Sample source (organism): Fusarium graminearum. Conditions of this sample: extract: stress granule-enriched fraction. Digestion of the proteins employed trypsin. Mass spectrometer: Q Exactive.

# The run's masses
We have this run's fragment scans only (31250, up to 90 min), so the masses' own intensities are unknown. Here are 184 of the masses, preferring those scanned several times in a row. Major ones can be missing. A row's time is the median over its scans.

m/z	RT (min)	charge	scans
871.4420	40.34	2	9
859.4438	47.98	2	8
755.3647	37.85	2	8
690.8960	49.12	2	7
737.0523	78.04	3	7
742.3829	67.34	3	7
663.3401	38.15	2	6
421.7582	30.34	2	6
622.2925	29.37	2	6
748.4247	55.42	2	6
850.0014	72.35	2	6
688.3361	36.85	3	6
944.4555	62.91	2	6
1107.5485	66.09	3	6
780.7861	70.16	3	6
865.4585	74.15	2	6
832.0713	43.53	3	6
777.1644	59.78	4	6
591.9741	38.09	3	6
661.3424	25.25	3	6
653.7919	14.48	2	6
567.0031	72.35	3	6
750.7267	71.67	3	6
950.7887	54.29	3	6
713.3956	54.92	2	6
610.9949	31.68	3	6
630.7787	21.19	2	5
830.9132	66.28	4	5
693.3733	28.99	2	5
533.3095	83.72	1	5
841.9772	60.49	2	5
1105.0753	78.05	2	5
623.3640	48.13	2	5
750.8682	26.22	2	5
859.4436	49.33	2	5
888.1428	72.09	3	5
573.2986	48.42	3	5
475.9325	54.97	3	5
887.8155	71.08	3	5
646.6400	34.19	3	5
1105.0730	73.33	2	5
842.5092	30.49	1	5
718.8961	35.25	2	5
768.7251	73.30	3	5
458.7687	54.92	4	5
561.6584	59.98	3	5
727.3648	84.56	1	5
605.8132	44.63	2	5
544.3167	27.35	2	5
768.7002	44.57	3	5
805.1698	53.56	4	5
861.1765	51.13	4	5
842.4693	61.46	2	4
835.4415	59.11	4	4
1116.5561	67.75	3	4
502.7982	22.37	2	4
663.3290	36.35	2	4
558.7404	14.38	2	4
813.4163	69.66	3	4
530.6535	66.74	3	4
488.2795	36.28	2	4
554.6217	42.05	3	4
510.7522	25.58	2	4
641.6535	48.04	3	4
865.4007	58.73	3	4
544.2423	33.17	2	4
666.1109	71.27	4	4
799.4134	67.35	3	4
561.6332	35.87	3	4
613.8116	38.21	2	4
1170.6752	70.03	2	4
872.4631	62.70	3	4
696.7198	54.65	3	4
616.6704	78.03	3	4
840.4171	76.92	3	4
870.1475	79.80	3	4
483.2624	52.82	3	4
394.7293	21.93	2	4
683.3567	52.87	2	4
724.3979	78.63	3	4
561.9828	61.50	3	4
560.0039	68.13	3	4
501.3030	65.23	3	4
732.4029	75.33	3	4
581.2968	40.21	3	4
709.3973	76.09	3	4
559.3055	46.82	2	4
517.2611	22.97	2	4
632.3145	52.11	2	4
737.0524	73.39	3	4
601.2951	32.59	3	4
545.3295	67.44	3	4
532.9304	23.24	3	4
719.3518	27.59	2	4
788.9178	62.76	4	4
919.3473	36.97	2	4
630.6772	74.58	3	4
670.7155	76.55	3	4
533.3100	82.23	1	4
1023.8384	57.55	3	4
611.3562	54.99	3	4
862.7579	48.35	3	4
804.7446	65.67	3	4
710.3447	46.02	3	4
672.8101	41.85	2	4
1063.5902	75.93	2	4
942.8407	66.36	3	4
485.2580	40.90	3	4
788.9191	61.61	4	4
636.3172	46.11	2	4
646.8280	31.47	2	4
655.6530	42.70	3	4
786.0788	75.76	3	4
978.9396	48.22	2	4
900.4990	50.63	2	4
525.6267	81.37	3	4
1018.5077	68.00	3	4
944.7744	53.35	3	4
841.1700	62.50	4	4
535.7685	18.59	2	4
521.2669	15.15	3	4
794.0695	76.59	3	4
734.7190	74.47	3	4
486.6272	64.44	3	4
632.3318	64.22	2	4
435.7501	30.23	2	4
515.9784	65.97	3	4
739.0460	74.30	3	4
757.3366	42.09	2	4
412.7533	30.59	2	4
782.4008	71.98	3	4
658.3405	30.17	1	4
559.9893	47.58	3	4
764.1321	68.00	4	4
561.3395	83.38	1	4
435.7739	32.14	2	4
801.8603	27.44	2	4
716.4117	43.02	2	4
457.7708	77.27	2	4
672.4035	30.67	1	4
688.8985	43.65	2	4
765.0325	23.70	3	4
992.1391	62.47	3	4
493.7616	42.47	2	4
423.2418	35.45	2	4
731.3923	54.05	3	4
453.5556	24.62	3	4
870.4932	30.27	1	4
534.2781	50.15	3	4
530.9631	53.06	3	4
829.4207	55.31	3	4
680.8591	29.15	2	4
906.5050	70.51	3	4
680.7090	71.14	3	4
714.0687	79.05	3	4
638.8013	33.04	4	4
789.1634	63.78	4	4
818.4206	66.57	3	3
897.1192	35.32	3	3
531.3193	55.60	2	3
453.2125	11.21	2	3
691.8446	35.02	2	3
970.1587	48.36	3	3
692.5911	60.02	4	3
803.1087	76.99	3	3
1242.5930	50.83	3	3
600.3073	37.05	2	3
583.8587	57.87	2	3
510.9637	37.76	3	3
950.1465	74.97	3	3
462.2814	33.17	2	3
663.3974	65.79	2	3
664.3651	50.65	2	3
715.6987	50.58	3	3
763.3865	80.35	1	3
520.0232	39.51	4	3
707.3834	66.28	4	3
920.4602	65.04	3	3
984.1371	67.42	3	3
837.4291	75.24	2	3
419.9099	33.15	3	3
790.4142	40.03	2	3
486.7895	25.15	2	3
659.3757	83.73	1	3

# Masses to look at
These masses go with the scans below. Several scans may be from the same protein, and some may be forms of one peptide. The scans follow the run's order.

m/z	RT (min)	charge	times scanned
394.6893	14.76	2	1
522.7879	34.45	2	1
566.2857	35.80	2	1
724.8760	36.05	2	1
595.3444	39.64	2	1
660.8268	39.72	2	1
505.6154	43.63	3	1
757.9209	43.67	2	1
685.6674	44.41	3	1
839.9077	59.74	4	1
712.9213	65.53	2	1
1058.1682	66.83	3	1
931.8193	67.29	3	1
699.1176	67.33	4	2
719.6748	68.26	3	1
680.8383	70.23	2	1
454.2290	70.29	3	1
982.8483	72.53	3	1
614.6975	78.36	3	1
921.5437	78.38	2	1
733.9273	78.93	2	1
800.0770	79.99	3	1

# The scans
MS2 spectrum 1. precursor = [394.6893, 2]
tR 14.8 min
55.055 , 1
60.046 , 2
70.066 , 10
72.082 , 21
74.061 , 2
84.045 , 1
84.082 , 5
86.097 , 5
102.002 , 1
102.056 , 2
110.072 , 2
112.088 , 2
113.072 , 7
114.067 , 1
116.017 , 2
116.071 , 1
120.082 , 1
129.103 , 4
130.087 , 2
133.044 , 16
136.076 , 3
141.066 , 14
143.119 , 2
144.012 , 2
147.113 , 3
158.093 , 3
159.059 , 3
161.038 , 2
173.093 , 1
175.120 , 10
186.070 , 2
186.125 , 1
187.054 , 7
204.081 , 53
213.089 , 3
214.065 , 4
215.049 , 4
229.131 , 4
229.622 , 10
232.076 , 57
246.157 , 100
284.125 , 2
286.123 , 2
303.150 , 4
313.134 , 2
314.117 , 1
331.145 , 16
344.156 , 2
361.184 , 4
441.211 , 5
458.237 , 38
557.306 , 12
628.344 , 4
Best match: C(cam)AVPDAR, near certain
What each peak is:
mz,ion
175.120,y1
246.157,y2
361.184,y3
458.237,y4
229.622,y4^2+
557.306,y5
628.344,y6
232.076,b2
331.145,b3
158.093,y1-NH3
229.131,y2-NH3
344.156,y3-NH3
441.211,y4-NH3
214.065,b2-H2O
313.134,b3-H2O
133.044,a1
204.081,a2
303.150,a3
213.089,internal PD
284.125,internal PDA
70.066,imm P
72.082,imm V
112.088,imm R-NH3

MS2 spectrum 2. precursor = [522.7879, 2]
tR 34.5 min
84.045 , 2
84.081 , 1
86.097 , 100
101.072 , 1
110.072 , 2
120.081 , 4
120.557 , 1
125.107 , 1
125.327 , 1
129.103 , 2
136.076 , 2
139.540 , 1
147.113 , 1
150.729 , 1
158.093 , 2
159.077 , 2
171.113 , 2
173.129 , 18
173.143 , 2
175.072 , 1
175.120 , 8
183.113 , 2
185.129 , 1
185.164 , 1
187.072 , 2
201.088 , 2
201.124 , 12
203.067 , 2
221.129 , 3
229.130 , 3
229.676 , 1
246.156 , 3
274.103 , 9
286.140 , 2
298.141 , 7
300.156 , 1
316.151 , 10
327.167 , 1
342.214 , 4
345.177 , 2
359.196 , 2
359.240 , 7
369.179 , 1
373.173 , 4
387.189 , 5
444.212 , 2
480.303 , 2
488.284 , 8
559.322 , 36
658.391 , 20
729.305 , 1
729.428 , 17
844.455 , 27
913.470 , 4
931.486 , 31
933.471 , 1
Best match: ISDAVAELAR, near certain
What each peak is:
mz,ion
175.120,y1
246.156,y2
359.240,y3
488.284,y4
559.322,y5
658.391,y6
729.428,y7
844.455,y8
931.486,y9
201.124,b2
316.151,b3
387.189,b4
158.093,y1-NH3
229.130,y2-NH3
342.214,y3-NH3
913.470,y9-H2O
183.113,b2-H2O
298.141,b3-H2O
369.179,b4-H2O
173.129,a2
359.196,a4
159.077,internal DA-CO
171.113,internal AV
175.072,internal SD-CO
185.129,internal LA
187.072,internal DA
201.088,internal AE
203.067,internal SD
274.103,internal SDA
286.140,internal DAV
300.156,internal VAE
373.173,internal SDAV
84.045,imm E-H2O
86.097,imm L/I

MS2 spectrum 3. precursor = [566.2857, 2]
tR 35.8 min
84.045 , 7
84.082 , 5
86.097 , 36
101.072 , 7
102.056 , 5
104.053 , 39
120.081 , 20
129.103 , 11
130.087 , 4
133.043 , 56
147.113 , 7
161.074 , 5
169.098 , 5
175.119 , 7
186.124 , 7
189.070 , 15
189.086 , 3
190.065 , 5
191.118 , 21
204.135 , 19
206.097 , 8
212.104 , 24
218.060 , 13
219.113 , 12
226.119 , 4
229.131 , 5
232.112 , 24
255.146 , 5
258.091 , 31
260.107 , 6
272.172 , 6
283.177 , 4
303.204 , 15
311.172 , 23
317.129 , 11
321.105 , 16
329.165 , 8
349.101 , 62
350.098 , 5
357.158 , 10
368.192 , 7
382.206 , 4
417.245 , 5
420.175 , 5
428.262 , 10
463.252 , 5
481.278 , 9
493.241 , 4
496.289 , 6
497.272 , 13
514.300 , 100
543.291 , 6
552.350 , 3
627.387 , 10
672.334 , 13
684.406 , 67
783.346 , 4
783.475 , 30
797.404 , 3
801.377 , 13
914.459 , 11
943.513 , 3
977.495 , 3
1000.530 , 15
Best match: MGC(cam)VGLPNVGK, near certain
What each peak is:
mz,ion
147.113,y1
204.135,y2
303.204,y3
417.245,y4
514.300,y5
627.387,y6
684.406,y7
783.475,y8
943.513,y9
1000.530,y10
189.070,b2
349.101,b3
129.103,y1-H2O
130.087,y1-NH3
186.124,y2-H2O
497.272,y5-NH3
161.074,a2
321.105,a3
190.065,internal GC(cam)-CO
212.104,internal PN
218.060,internal GC(cam)
232.112,internal C(cam)V-CO
260.107,internal C(cam)V
311.172,internal PNV
317.129,internal GC(cam)V
368.192,internal PNVG
84.082,imm K-NH3
86.097,imm L/I
104.053,imm M
133.043,imm C(cam)

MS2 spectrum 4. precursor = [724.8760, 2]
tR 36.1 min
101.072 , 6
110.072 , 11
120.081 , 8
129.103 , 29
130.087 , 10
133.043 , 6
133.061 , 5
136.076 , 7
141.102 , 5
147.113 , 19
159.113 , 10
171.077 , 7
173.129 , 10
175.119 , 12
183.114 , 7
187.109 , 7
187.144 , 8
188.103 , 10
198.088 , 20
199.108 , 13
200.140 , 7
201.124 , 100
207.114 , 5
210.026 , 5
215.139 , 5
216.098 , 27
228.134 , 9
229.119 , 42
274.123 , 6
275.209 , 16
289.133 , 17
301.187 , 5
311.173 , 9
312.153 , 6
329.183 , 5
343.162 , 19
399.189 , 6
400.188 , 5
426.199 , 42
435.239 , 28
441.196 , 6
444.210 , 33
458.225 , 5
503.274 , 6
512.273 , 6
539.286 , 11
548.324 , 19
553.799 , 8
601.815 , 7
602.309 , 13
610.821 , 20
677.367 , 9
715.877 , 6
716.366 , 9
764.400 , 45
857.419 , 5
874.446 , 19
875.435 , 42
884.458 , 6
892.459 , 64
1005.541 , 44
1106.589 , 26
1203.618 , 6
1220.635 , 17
Best match: DLNTIQSELC(cam)KK, near certain
What each peak is:
mz,ion
147.113,y1
275.209,y2
435.239,y3
548.324,y4
677.367,y5
764.400,y6
892.459,y7
1005.541,y8
503.274,y8^2+
1106.589,y9
553.799,y9^2+
1220.635,y10
610.821,y10^2+
229.119,b2
343.162,b3
444.210,b4
129.103,y1-H2O
130.087,y1-NH3
874.446,y7-H2O
875.435,y7-NH3
1203.618,y10-NH3
601.815,y10-H2O^2+
602.309,y10-NH3^2+
426.199,b4-H2O
539.286,b5-H2O
201.124,a2
715.877,precursor-H2O^2+
716.366,precursor-NH3^2+
187.144,internal TI-CO
188.103,internal NT-CO
198.088,internal NT-H2O
200.140,internal LN-CO
215.139,internal TI
216.098,internal NT
228.134,internal LN
274.123,internal LC(cam)
289.133,internal C(cam)K
311.173,internal LNT-H2O
329.183,internal LNT
458.225,internal IQSE
101.072,imm Q
133.043,imm C(cam)

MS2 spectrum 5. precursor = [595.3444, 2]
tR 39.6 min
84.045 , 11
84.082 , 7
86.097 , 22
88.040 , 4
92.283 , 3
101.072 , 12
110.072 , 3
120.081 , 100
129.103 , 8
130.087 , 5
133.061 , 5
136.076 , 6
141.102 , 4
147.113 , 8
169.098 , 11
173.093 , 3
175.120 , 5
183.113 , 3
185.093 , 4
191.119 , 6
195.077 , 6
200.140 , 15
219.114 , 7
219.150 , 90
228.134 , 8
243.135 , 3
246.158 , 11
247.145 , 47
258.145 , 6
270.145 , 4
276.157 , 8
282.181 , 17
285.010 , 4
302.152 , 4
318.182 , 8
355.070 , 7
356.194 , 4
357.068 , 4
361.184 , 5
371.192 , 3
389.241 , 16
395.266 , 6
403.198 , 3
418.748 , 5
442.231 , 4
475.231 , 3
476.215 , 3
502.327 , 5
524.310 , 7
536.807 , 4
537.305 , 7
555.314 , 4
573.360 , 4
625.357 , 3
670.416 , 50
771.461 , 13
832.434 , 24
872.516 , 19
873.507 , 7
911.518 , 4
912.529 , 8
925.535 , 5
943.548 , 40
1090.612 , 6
Best match: VFATTPAIIEK, near certain
What each peak is:
mz,ion
147.113,y1
276.157,y2
389.241,y3
502.327,y4
573.360,y5
670.416,y6
771.461,y7
872.516,y8
943.548,y9
1090.612,y10
247.145,b2
318.182,b3
129.103,y1-H2O
130.087,y1-NH3
258.145,y2-H2O
925.535,y9-H2O
536.807,y10-H2O^2+
537.305,y10-NH3^2+
219.150,a2
141.102,internal PA-CO
169.098,internal PA
173.093,internal AT
191.119,internal FA-CO
219.114,internal FA
243.135,internal IE
270.145,internal TPA
282.181,internal PAI
371.192,internal ATTP
395.266,internal PAII
524.310,internal PAIIE
84.045,imm E-H2O
84.082,imm K-NH3
86.097,imm L/I
120.081,imm F

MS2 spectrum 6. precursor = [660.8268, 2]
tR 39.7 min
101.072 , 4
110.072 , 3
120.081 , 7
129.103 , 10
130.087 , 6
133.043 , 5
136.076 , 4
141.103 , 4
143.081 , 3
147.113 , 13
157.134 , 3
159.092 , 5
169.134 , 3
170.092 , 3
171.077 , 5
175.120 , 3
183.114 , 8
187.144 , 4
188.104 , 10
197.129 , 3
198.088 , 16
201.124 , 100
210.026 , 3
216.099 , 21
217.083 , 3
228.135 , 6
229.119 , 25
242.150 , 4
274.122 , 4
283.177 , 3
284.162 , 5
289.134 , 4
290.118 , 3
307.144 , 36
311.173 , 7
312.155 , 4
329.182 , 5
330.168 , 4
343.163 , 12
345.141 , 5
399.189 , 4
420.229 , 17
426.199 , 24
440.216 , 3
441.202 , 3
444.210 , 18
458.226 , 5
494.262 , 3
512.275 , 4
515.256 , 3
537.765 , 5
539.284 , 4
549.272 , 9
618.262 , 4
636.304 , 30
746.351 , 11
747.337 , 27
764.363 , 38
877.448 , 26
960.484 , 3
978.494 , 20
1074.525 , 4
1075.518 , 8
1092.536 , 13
Against scan 4, the neutral mass is about 128.10 Da lighter. Recurring here: scan 4's b2, b3, b4 and y1. Shifted by that mass: scan 4's y3 to 307.144 (y2 here), y4 to 420.229 (y3 here), y5 to 549.272 (y4 here), y6 to 636.304 (y5 here), y7 to 764.363 (y6 here).
Best match: DLNTIQSELC(cam)K, near certain
What each peak is:
mz,ion
147.113,y1
307.144,y2
420.229,y3
549.272,y4
636.304,y5
764.363,y6
877.448,y7
978.494,y8
1092.536,y9
229.119,b2
343.163,b3
444.210,b4
129.103,y1-H2O
130.087,y1-NH3
289.134,y2-H2O
290.118,y2-NH3
746.351,y6-H2O
747.337,y6-NH3
960.484,y8-H2O
1074.525,y9-H2O
1075.518,y9-NH3
537.765,y9-H2O^2+
426.199,b4-H2O
539.284,b5-H2O
201.124,a2
188.104,internal NT-CO
198.088,internal NT-H2O
216.099,internal NT
217.083,internal SE
228.135,internal LN
242.150,internal IQ
274.122,internal LC(cam)
311.173,internal LNT-H2O
312.155,internal SEL-H2O
329.182,internal LNT
330.168,internal SEL
345.141,internal QSE
458.226,internal IQSE
101.072,imm Q
133.043,imm C(cam)

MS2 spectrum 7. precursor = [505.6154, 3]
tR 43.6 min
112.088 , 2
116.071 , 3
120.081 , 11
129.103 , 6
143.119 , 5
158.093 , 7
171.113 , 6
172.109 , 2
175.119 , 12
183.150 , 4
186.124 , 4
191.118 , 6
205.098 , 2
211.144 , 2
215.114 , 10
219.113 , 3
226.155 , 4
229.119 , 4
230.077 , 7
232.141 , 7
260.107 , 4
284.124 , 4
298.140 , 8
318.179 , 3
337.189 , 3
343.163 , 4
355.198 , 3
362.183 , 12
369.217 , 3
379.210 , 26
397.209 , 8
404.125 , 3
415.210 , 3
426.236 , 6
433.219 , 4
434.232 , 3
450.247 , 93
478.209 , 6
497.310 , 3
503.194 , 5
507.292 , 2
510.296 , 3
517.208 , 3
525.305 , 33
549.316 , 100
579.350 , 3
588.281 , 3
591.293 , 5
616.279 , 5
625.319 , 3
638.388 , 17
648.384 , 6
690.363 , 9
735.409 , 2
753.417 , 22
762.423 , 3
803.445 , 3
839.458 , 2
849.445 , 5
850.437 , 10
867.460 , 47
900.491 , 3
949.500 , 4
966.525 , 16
Best match: KPEAVIDNVVAFGR, near certain
What each peak is:
mz,ion
175.119,y1
232.141,y2
379.210,y3
450.247,y4
549.316,y5
648.384,y6
762.423,y7
226.155,b2
355.198,b3
426.236,b4
525.305,b5
638.388,b6
753.417,b7
867.460,b8
434.232,b8^2+
966.525,b9
158.093,y1-NH3
215.114,y2-NH3
362.183,y3-NH3
433.219,y4-NH3
337.189,b3-H2O
507.292,b5-H2O
735.409,b7-H2O
849.445,b8-H2O
850.437,b8-NH3
949.500,b9-NH3
497.310,a5
143.119,internal AV-CO
171.113,internal AV
191.118,internal AF-CO
205.098,internal FG
219.113,internal AF
229.119,internal ID
230.077,internal DN
298.140,internal PEA
343.163,internal IDN
397.209,internal PEAV
510.296,internal PEAVI
625.319,internal PEAVID
112.088,imm R-NH3
120.081,imm F

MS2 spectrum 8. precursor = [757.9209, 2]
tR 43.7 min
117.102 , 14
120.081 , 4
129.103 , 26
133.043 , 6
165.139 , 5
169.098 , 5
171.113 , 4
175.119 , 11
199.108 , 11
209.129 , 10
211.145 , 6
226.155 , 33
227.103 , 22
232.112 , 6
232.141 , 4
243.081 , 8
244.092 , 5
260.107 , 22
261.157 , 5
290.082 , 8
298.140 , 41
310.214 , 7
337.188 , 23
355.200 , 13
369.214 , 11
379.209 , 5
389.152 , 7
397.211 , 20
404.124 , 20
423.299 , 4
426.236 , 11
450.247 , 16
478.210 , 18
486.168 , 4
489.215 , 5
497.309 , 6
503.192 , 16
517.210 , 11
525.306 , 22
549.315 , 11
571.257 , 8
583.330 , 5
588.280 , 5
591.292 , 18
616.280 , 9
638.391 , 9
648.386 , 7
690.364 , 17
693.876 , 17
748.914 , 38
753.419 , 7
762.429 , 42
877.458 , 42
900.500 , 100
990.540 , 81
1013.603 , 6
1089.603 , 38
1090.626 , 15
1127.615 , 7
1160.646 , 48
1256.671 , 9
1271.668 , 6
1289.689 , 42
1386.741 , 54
The same neutral mass as scan 7, at another charge and at about the same time. Recurring here: scan 7's b7, y1, y2, y3, y4, y5, y6 and y7.
Best match: KPEAVIDNVVAFGR, near certain
What each peak is:
mz,ion
175.119,y1
232.141,y2
379.209,y3
450.247,y4
549.315,y5
648.386,y6
762.429,y7
877.458,y8
990.540,y9
1089.603,y10
1160.646,y11
1289.689,y12
1386.741,y13
693.876,y13^2+
226.155,b2
355.200,b3
426.236,b4
525.306,b5
638.391,b6
753.419,b7
1271.668,y12-H2O
209.129,b2-NH3
337.188,b3-H2O
497.309,a5
748.914,precursor-H2O^2+
171.113,internal AV
199.108,internal PE-CO
227.103,internal PE
298.140,internal PEA
397.211,internal PEAV
120.081,imm F

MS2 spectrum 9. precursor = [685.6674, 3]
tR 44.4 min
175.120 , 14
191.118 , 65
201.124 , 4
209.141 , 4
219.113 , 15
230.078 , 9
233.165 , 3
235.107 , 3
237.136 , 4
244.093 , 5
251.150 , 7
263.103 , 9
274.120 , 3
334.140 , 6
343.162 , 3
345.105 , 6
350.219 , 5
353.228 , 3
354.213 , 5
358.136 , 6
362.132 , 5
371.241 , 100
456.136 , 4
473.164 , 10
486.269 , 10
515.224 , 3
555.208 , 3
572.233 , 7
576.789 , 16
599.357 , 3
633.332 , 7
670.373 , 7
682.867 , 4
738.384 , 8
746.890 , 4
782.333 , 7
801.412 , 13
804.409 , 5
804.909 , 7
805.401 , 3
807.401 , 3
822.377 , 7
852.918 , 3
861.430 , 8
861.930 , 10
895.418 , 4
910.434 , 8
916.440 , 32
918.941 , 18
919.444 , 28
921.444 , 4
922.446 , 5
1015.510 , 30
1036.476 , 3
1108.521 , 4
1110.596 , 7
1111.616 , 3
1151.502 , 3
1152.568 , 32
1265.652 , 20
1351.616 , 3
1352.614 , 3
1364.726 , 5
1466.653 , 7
Best match: AFDNDQVLHVDDSIDPVR, near certain
What each peak is:
mz,ion
175.120,y1
371.241,y3
486.269,y4
599.357,y5
801.412,y7
916.440,y8
1015.510,y9
1152.568,y10
576.789,y10^2+
1265.652,y11
633.332,y11^2+
1364.726,y12
682.867,y12^2+
746.890,y13^2+
804.409,y14^2+
861.430,y15^2+
918.941,y16^2+
219.113,b2
334.140,b3
353.228,y3-H2O
354.213,y3-NH3
738.384,y13-NH3^2+
852.918,y15-NH3^2+
910.434,y16-NH3^2+
191.118,a2
201.124,internal SI
209.141,internal HV-CO
230.078,internal DN
235.107,internal FD-CO
237.136,internal HV
244.093,internal DQ
251.150,internal LH
263.103,internal FD
343.162,internal DQV
345.105,internal DND
350.219,internal VLH
358.136,internal NDQ
473.164,internal DNDQ
804.909,y14^2+ isotope
861.930,y15^2+ isotope
919.444,y16^2+ isotope

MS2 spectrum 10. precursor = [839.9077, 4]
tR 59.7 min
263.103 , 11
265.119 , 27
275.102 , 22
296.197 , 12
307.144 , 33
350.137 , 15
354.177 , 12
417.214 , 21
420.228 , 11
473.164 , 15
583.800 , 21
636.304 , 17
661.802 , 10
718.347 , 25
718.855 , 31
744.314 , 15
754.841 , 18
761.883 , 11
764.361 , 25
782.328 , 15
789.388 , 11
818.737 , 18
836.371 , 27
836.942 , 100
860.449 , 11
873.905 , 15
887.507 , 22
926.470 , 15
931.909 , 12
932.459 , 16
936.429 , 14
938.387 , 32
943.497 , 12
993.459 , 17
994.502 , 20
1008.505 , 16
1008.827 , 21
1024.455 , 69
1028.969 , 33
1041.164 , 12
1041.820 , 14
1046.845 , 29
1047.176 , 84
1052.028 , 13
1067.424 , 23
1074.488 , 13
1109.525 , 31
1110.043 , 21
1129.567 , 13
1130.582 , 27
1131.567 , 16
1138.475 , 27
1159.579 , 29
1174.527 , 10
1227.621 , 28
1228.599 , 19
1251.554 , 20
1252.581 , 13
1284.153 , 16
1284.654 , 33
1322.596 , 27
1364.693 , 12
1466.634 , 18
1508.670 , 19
Against scan 6, the neutral mass is about 2035.96 Da heavier. Shared peaks include scan 6's y2, y3, y5 and y6.
Best match: AFDNDQVLHVDDSIDPVRDLNTIQSELC(cam)K, very likely
What each peak is:
mz,ion
307.144,y2
420.228,y3
636.304,y5
764.361,y6
836.942,y14^2+
994.502,y17^2+
1052.028,y18^2+
1109.525,y19^2+
1227.621,y21^2+
818.737,y21^3+
1284.153,y22^2+
1008.505,y26^3+
1046.845,y27^3+
473.164,internal DNDQ
1047.176,y27^3+ isotope
1284.654,y22^2+ isotope

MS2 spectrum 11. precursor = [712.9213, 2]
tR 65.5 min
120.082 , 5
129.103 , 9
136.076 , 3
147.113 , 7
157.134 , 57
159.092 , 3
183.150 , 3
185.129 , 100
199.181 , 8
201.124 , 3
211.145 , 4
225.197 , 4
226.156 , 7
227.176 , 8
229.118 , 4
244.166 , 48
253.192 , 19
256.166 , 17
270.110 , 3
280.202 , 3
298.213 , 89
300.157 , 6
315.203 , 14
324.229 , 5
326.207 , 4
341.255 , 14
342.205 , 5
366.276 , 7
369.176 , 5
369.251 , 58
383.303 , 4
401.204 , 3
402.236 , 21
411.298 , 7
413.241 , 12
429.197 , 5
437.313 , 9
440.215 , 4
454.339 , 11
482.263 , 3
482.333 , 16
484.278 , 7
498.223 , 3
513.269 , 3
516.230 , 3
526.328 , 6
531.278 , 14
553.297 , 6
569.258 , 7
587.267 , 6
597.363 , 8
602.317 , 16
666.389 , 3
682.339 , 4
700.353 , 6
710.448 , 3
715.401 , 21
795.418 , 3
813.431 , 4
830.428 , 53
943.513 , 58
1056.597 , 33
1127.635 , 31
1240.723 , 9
Best match: ALLALIDLAESAPK, near certain
What each peak is:
mz,ion
147.113,y1
244.166,y2
315.203,y3
402.236,y4
531.278,y5
602.317,y6
715.401,y7
830.428,y8
943.513,y9
1056.597,y10
1127.635,y11
1240.723,y12
185.129,b2
298.213,b3
369.251,b4
482.333,b5
710.448,b7
129.103,y1-H2O
226.156,y2-H2O
513.269,y5-H2O
280.202,b3-H2O
157.134,a2
341.255,a4
454.339,a5
199.181,internal LL-CO
201.124,internal ID-CO
227.176,internal LL
229.118,internal ID
300.157,internal DLA
342.205,internal LID
401.204,internal LAES
411.298,internal LLAL
413.241,internal ALID
429.197,internal DLAE

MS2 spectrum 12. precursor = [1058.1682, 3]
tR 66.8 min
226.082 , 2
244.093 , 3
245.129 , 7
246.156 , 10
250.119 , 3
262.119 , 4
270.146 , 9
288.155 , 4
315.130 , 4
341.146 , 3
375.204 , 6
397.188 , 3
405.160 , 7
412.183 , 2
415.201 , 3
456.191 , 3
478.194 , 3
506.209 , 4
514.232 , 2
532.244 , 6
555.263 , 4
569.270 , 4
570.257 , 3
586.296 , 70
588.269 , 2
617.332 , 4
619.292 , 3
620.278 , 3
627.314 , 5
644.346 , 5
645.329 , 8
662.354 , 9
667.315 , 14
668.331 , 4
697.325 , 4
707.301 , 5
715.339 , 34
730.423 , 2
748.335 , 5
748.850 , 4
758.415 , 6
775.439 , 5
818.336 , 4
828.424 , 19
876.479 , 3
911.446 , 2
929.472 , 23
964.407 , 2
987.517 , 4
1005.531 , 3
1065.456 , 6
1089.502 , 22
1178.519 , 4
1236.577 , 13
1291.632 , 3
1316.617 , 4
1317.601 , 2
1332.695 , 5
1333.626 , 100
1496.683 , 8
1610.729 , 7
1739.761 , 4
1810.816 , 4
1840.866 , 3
Best match: SSLFNLLTEQSAAAENYPFC(cam)TIEPNEAR, near certain
What each peak is:
mz,ion
246.156,y2
375.204,y3
245.129,y4^2+
586.296,y5
715.339,y6
828.424,y7
929.472,y8
1089.502,y9
1236.577,y10
1333.626,y11
667.315,y11^2+
1496.683,y12
748.850,y12^2+
1610.729,y13
1739.761,y14
1810.816,y15
288.155,b3
662.354,b6
775.439,b7
876.479,b8
1005.531,b9
569.270,y5-NH3
697.325,y6-H2O
270.146,b3-H2O
532.244,b5-NH3
644.346,b6-H2O
645.329,b6-NH3
758.415,b7-NH3
987.517,b9-H2O
226.082,internal EN-H2O
244.093,internal EN
262.119,internal FN
315.130,internal AEN
341.146,internal EPN
405.160,internal PFC(cam)
412.183,internal PNEA
478.194,internal AENY
506.209,internal PFC(cam)T
619.292,internal PFC(cam)TI
748.335,internal PFC(cam)TIE

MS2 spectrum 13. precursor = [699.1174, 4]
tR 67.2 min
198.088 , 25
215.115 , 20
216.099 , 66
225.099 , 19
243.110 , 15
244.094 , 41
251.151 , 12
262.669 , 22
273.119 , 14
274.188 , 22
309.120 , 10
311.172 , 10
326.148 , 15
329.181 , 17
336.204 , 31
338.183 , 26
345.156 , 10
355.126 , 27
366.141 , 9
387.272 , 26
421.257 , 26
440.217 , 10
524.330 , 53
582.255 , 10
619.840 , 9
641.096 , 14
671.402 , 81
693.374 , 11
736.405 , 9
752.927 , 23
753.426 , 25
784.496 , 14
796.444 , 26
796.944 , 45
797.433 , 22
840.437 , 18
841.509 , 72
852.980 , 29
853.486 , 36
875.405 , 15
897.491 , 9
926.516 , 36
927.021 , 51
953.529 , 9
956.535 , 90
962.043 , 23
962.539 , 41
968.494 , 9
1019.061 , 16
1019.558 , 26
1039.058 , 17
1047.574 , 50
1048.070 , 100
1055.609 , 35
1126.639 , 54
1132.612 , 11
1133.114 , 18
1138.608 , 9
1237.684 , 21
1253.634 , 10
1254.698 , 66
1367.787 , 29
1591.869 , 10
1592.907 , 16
Best match: GASQGEGLGNAFLSHIQAVDGIFHIVR, near certain
What each peak is:
mz,ion
274.188,y2
387.272,y3
524.330,y4
262.669,y4^2+
671.402,y5
336.204,y5^2+
784.496,y6
841.509,y7
421.257,y7^2+
956.535,y8
1055.609,y9
1126.639,y10
1254.698,y11
1367.787,y12
752.927,y13^2+
1591.869,y14
796.444,y14^2+
852.980,y15^2+
926.516,y16^2+
962.043,y17^2+
1019.061,y18^2+
1047.574,y19^2+
736.405,y20^3+
1132.612,y21^2+
216.099,b3
1237.684,y11-NH3
953.529,y17-NH3^2+
1039.058,y19-NH3^2+
198.088,b3-H2O
326.148,b4-H2O
225.099,internal SH
243.110,internal GNA
244.094,internal GEG
251.151,internal HI
273.119,internal SQG
338.183,internal LSH
753.426,y13^2+ isotope
796.944,y14^2+ isotope
853.486,y15^2+ isotope
927.021,y16^2+ isotope
962.539,y17^2+ isotope
1019.558,y18^2+ isotope
1048.070,y19^2+ isotope
1133.114,y21^2+ isotope

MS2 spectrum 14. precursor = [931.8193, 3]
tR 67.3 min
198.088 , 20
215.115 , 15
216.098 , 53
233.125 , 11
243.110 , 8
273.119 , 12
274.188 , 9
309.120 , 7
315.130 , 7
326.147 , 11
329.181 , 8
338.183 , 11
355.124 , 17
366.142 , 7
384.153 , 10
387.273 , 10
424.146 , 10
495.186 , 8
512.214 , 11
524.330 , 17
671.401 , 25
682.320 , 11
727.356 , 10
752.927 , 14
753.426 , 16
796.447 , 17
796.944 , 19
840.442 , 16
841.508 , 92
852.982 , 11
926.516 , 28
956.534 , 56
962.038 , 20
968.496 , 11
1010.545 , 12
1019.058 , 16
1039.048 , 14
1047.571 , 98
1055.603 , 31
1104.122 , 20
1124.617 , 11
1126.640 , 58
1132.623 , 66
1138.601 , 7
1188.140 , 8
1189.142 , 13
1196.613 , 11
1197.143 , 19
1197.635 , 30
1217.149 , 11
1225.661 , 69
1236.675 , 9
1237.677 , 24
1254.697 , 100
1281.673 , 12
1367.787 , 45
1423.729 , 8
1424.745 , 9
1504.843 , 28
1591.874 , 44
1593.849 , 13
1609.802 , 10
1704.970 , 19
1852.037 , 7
Same neutral mass as scan 13, at another charge and at about the same time. Shared peaks include scan 13's y14, y14^2+, y15^2+, y16^2+, y17^2+, y18^2+, y19^2+ and y21^2+.
Best match: GASQGEGLGNAFLSHIQAVDGIFHIVR, near certain
What each peak is:
mz,ion
274.188,y2
387.273,y3
524.330,y4
671.401,y5
841.508,y7
956.534,y8
1055.603,y9
1126.640,y10
1254.697,y11
1367.787,y12
1504.843,y13
752.927,y13^2+
1591.874,y14
796.447,y14^2+
1704.970,y15
852.982,y15^2+
1852.037,y16
926.516,y16^2+
962.038,y17^2+
1019.058,y18^2+
1047.571,y19^2+
1104.122,y20^2+
1132.623,y21^2+
1197.143,y22^2+
1225.661,y23^2+
216.098,b3
1237.677,y11-NH3
1010.545,y18-NH3^2+
1039.048,y19-NH3^2+
1188.140,y22-H2O^2+
1217.149,y23-NH3^2+
198.088,b3-H2O
326.147,b4-H2O
384.153,b5-NH3
512.214,b6-H2O
682.320,b8-H2O
243.110,internal GNA
273.119,internal SQG
315.130,internal QGE
338.183,internal LSH
753.426,y13^2+ isotope
796.944,y14^2+ isotope
1197.635,y22^2+ isotope

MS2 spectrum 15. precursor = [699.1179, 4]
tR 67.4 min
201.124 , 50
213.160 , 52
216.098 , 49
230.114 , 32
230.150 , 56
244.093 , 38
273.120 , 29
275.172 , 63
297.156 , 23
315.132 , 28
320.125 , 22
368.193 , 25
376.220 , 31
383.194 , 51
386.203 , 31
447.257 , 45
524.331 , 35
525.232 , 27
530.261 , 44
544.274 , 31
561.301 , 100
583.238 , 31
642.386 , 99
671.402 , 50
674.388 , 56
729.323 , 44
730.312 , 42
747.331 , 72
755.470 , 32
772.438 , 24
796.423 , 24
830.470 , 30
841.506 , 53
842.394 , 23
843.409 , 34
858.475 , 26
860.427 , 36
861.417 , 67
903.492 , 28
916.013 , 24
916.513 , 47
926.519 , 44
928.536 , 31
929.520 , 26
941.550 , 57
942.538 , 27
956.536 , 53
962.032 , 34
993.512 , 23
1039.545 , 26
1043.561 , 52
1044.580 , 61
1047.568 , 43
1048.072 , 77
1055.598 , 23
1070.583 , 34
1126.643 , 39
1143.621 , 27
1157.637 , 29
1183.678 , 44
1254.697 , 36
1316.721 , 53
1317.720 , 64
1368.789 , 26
The same precursor as scan 13 and at about the same time. The peaks in common include scan 13's y7, y8, y9, y10, y11, y16^2+, y17^2+ and y19^2+.
Best match: GASQGEGLGNAFLSHIQAVDGIFHIVR, very likely
What each peak is:
mz,ion
524.331,y4
671.402,y5
841.506,y7
956.536,y8
1055.598,y9
1126.643,y10
376.220,y10^3+
1254.697,y11
926.519,y16^2+
962.032,y17^2+
1047.568,y19^2+
216.098,b3
861.417,b18-NH3^2+
244.093,internal GEG
273.120,internal SQG
315.132,internal QGE
1048.072,y19^2+ isotope

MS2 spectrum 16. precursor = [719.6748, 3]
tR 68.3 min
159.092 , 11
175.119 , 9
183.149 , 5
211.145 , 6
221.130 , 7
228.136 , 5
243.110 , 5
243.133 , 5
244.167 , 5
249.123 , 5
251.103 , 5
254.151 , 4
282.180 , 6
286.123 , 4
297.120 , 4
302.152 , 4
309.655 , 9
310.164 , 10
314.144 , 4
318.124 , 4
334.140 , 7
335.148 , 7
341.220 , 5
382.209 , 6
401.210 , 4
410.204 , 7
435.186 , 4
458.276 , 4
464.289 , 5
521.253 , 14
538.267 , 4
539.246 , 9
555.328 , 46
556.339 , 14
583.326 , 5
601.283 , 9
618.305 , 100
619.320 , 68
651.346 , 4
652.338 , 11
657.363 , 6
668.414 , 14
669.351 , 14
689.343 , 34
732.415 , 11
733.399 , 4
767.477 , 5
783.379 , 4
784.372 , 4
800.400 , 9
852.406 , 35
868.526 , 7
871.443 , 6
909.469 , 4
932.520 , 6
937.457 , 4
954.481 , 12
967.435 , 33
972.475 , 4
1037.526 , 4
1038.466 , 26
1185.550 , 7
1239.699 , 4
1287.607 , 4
Best match: QNALELMATFADYAPSVC(cam)R, near certain
What each peak is:
mz,ion
175.119,y1
335.148,y2
521.253,y4
618.305,y5
309.655,y5^2+
689.343,y6
852.406,y7
967.435,y8
1038.466,y9
1185.550,y10
243.110,b2
314.144,b3
669.351,b6
800.400,b7
871.443,b8
972.475,b9
318.124,y2-NH3
601.283,y5-NH3
297.120,b3-NH3
410.204,b4-NH3
538.267,b5-H2O
539.246,b5-NH3
651.346,b6-H2O
652.338,b6-NH3
783.379,b7-NH3
954.481,b9-H2O
1287.607,b12-H2O
221.130,internal TF-CO
243.133,internal LE
249.123,internal TF
334.140,internal FAD
435.186,internal TFAD

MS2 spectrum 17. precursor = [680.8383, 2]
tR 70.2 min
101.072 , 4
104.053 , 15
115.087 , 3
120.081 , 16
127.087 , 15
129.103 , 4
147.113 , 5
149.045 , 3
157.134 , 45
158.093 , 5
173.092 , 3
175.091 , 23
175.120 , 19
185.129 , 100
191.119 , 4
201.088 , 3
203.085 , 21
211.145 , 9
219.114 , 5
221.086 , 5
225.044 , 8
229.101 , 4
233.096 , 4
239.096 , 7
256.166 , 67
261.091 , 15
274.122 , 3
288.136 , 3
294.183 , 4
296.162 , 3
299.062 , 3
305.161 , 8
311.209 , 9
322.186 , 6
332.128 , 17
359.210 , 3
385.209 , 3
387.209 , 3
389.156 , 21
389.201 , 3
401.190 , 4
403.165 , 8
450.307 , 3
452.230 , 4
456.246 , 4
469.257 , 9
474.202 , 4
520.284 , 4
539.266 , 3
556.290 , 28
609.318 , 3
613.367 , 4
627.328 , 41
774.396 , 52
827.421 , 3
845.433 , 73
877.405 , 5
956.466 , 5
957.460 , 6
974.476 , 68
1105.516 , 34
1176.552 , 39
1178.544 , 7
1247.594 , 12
Best match: LAAMEAFASFFR, near certain
What each peak is:
mz,ion
175.120,y1
322.186,y2
469.257,y3
556.290,y4
627.328,y5
774.396,y6
845.433,y7
974.476,y8
1105.516,y9
1176.552,y10
1247.594,y11
185.129,b2
256.166,b3
387.209,b4
158.093,y1-NH3
305.161,y2-NH3
452.230,y3-NH3
539.266,y4-NH3
609.318,y5-H2O
827.421,y7-H2O
956.466,y8-H2O
157.134,a2
359.210,a4
173.092,internal EA-CO
175.091,internal AM-CO
191.119,internal AF-CO
201.088,internal EA
203.085,internal AM
219.114,internal AF
233.096,internal ME-CO
261.091,internal ME
274.122,internal AAM
332.128,internal AME
403.165,internal AAME
104.053,imm M
120.081,imm F

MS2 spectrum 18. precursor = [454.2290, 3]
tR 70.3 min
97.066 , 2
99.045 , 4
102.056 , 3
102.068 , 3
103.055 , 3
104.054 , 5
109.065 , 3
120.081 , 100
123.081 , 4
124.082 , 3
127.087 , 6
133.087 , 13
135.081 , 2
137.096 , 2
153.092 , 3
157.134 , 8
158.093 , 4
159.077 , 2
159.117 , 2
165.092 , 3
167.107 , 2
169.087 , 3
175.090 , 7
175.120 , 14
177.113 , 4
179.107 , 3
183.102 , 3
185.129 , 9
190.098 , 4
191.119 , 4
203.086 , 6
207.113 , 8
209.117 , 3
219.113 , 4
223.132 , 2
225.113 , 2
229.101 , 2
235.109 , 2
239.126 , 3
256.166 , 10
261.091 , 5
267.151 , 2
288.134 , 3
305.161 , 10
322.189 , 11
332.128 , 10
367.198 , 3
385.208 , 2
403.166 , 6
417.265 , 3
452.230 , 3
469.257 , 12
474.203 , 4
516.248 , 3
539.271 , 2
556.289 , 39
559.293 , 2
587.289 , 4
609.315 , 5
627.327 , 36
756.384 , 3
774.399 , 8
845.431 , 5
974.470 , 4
Same neutral mass as scan 17, in a different charge state and at about the same time. Recurring here: scan 17's y1, y2, y3, y4, y5, y6, y7 and y8.
Best match: LAAMEAFASFFR, near certain
What each peak is:
mz,ion
175.120,y1
322.189,y2
469.257,y3
556.289,y4
627.327,y5
774.399,y6
845.431,y7
974.470,y8
185.129,b2
256.166,b3
516.248,b5
587.289,b6
158.093,y1-NH3
305.161,y2-NH3
452.230,y3-NH3
609.315,y5-H2O
756.384,y6-H2O
157.134,a2
559.293,a6
159.077,internal AS
175.090,internal AM-CO
191.119,internal AF-CO
203.086,internal AM
207.113,internal SF-CO
219.113,internal AF
235.109,internal SF
261.091,internal ME
332.128,internal AME
403.166,internal AAME
102.056,imm E
104.054,imm M
120.081,imm F

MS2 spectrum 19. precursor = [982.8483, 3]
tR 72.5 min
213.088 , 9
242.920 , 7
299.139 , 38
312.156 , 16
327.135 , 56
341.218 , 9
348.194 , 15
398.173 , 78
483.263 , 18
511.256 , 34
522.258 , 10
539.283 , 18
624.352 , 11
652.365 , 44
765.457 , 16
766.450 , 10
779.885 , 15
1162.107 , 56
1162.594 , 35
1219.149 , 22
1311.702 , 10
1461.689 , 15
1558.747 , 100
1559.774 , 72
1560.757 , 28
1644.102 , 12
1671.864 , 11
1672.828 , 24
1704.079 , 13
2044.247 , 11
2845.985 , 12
Best match: YYALIPDVLNILPPIKDTQDSDDLSK, very likely
What each peak is:
mz,ion
1461.689,y13
1558.747,y14
779.885,y14^2+
1671.864,y15
1162.107,y21^2+
327.135,b2
398.173,b3
511.256,b4
624.352,b5
1162.594,b10
299.139,a2
483.263,a4
213.088,internal PD
312.156,internal PDV
341.218,internal LNI
348.194,internal YAL
539.283,internal PDVLN
652.365,internal PDVLNI

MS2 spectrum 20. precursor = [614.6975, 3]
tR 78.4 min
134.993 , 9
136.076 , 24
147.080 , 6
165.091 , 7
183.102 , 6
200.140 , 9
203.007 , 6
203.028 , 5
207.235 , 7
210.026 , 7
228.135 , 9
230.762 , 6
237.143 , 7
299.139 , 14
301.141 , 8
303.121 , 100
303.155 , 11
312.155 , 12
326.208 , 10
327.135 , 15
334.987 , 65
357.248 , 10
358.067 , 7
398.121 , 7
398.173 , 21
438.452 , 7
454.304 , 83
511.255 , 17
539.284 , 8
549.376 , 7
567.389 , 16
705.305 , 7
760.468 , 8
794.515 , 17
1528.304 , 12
Against scan 19, this peptide measures about 1104.45 Da lighter. Shared peaks include scan 19's b2, b3 and b4. Shifted by that mass: that scan's y14 to 454.304 (y4 here).
Best match: YYALIPDVLNILPPIK, very likely
What each peak is:
mz,ion
357.248,y3
454.304,y4
567.389,y5
794.515,y7
327.135,b2
398.173,b3
511.255,b4
299.139,a2
312.155,internal PDV
539.284,internal PDVLN
136.076,imm Y

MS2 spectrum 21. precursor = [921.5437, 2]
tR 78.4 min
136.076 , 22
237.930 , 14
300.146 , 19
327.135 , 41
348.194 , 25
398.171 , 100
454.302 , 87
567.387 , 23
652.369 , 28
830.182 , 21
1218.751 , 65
Same neutral mass as scan 20, in a different charge state and at about the same time. Recurring here: scan 20's b2, b3, y4 and y5.
Best match: YYALIPDVLNILPPIK, very likely
What each peak is:
mz,ion
454.302,y4
567.387,y5
1218.751,y11
327.135,b2
398.171,b3
348.194,internal YAL
652.369,internal PDVLNI
136.076,imm Y

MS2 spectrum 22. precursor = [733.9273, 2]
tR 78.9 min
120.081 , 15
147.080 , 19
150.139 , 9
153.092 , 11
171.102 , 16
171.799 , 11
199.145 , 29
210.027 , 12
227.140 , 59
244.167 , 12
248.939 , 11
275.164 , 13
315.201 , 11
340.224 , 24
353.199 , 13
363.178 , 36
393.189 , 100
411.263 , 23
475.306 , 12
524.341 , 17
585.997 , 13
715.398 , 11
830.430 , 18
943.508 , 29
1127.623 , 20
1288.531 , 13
Relative to scan 11, the neutral mass is about 42.01 Da heavier. The peaks in common include scan 11's y2, y3, y7, y8, y9 and y11. Shifted by that mass: that scan's b2 to 227.140, b3 to 340.224, b4 to 411.263, b5 to 524.341.
Best match: (ac)-ALLALIDLAESAPK, very likely
What each peak is:
mz,ion
244.167,y2
315.201,y3
715.398,y7
830.430,y8
943.508,y9
1127.623,y11
227.140,b2
340.224,b3
411.263,b4
524.341,b5
199.145,a2

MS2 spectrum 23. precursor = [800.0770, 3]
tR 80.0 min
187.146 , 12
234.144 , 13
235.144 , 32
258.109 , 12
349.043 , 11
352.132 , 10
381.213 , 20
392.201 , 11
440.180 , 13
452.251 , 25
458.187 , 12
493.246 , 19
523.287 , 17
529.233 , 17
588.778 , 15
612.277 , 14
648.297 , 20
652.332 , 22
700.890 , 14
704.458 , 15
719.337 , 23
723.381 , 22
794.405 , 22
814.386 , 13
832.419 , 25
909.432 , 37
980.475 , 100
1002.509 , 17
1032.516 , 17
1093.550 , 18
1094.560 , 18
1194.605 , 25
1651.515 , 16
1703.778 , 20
Best match: YVQEQALSTIATIADAAEAAFSK, near certain
What each peak is:
mz,ion
234.144,y2
381.213,y3
452.251,y4
523.287,y5
652.332,y6
794.405,y8
909.432,y9
980.475,y10
1093.550,y11
1194.605,y12
648.297,b5
719.337,b6
832.419,b7
235.144,a2
258.109,internal QE
1094.560,y11 isotope

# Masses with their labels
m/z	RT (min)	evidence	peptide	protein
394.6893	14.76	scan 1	C(cam)AVPDAR	Obg-like ATPase 1 (A0A2H3GIU2)
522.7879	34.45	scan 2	ISDAVAELAR	Importin N-terminal domain-containing protein (A0A2H3GSJ2)
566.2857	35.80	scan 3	MGC(cam)VGLPNVGK	Obg-like ATPase 1 (A0A2H3GIU2)
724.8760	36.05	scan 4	DLNTIQSELC(cam)KK	Obg-like ATPase 1 (A0A2H3GIU2)
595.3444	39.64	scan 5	VFATTPAIIEK	Importin N-terminal domain-containing protein (A0A2H3GSJ2)
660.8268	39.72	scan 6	DLNTIQSELC(cam)K	Obg-like ATPase 1 (A0A2H3GIU2)
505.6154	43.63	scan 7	KPEAVIDNVVAFGR	Obg-like ATPase 1 (A0A2H3GIU2)
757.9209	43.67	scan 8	KPEAVIDNVVAFGR	Obg-like ATPase 1 (A0A2H3GIU2)
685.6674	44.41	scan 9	AFDNDQVLHVDDSIDPVR	Obg-like ATPase 1 (A0A2H3GIU2)
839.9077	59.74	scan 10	AFDNDQVLHVDDSIDPVRDLNTIQSELC(cam)K	Obg-like ATPase 1 (A0A2H3GIU2)
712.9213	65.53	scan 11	ALLALIDLAESAPK	Importin N-terminal domain-containing protein (A0A2H3GSJ2)
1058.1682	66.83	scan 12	SSLFNLLTEQSAAAENYPFC(cam)TIEPNEAR	Obg-like ATPase 1 (A0A2H3GIU2)
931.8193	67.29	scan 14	GASQGEGLGNAFLSHIQAVDGIFHIVR	Obg-like ATPase 1 (A0A2H3GIU2)
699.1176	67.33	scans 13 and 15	GASQGEGLGNAFLSHIQAVDGIFHIVR	Obg-like ATPase 1 (A0A2H3GIU2)
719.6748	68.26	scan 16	QNALELMATFADYAPSVC(cam)R	Importin N-terminal domain-containing protein (A0A2H3GSJ2)
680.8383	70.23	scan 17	LAAMEAFASFFR	Importin N-terminal domain-containing protein (A0A2H3GSJ2)
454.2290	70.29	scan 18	LAAMEAFASFFR	Importin N-terminal domain-containing protein (A0A2H3GSJ2)
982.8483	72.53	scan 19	YYALIPDVLNILPPIKDTQDSDDLSK	Importin N-terminal domain-containing protein (A0A2H3GSJ2)
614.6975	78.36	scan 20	YYALIPDVLNILPPIK	Importin N-terminal domain-containing protein (A0A2H3GSJ2)
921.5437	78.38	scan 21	YYALIPDVLNILPPIK	Importin N-terminal domain-containing protein (A0A2H3GSJ2)
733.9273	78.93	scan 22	(ac)-ALLALIDLAESAPK	Importin N-terminal domain-containing protein (A0A2H3GSJ2)
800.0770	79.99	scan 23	YVQEQALSTIATIADAAEAAFSK	Importin N-terminal domain-containing protein (A0A2H3GSJ2)

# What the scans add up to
- Scans 1, 3, 4, 6, 7, 8, 9, 10, 12, 13, 14 and 15: 9 peptides of Obg-like ATPase 1 (FUG_LOCUS452761, A0A2H3GIU2, Gibberella zeae). These scans cover residues 5-18, 25-70 and 99-155 of its 401 residues.
- Scans 2, 5, 11, 16, 17, 18, 19, 20, 21, 22 and 23: 8 peptides of Importin N-terminal domain-containing protein (FUG_LOCUS562625, A0A2H3GSJ2, Gibberella zeae). These scans cover residues 120-129, 163-173, 196-207, 217-256, 284-302 and 509-531 of its 1096 residues.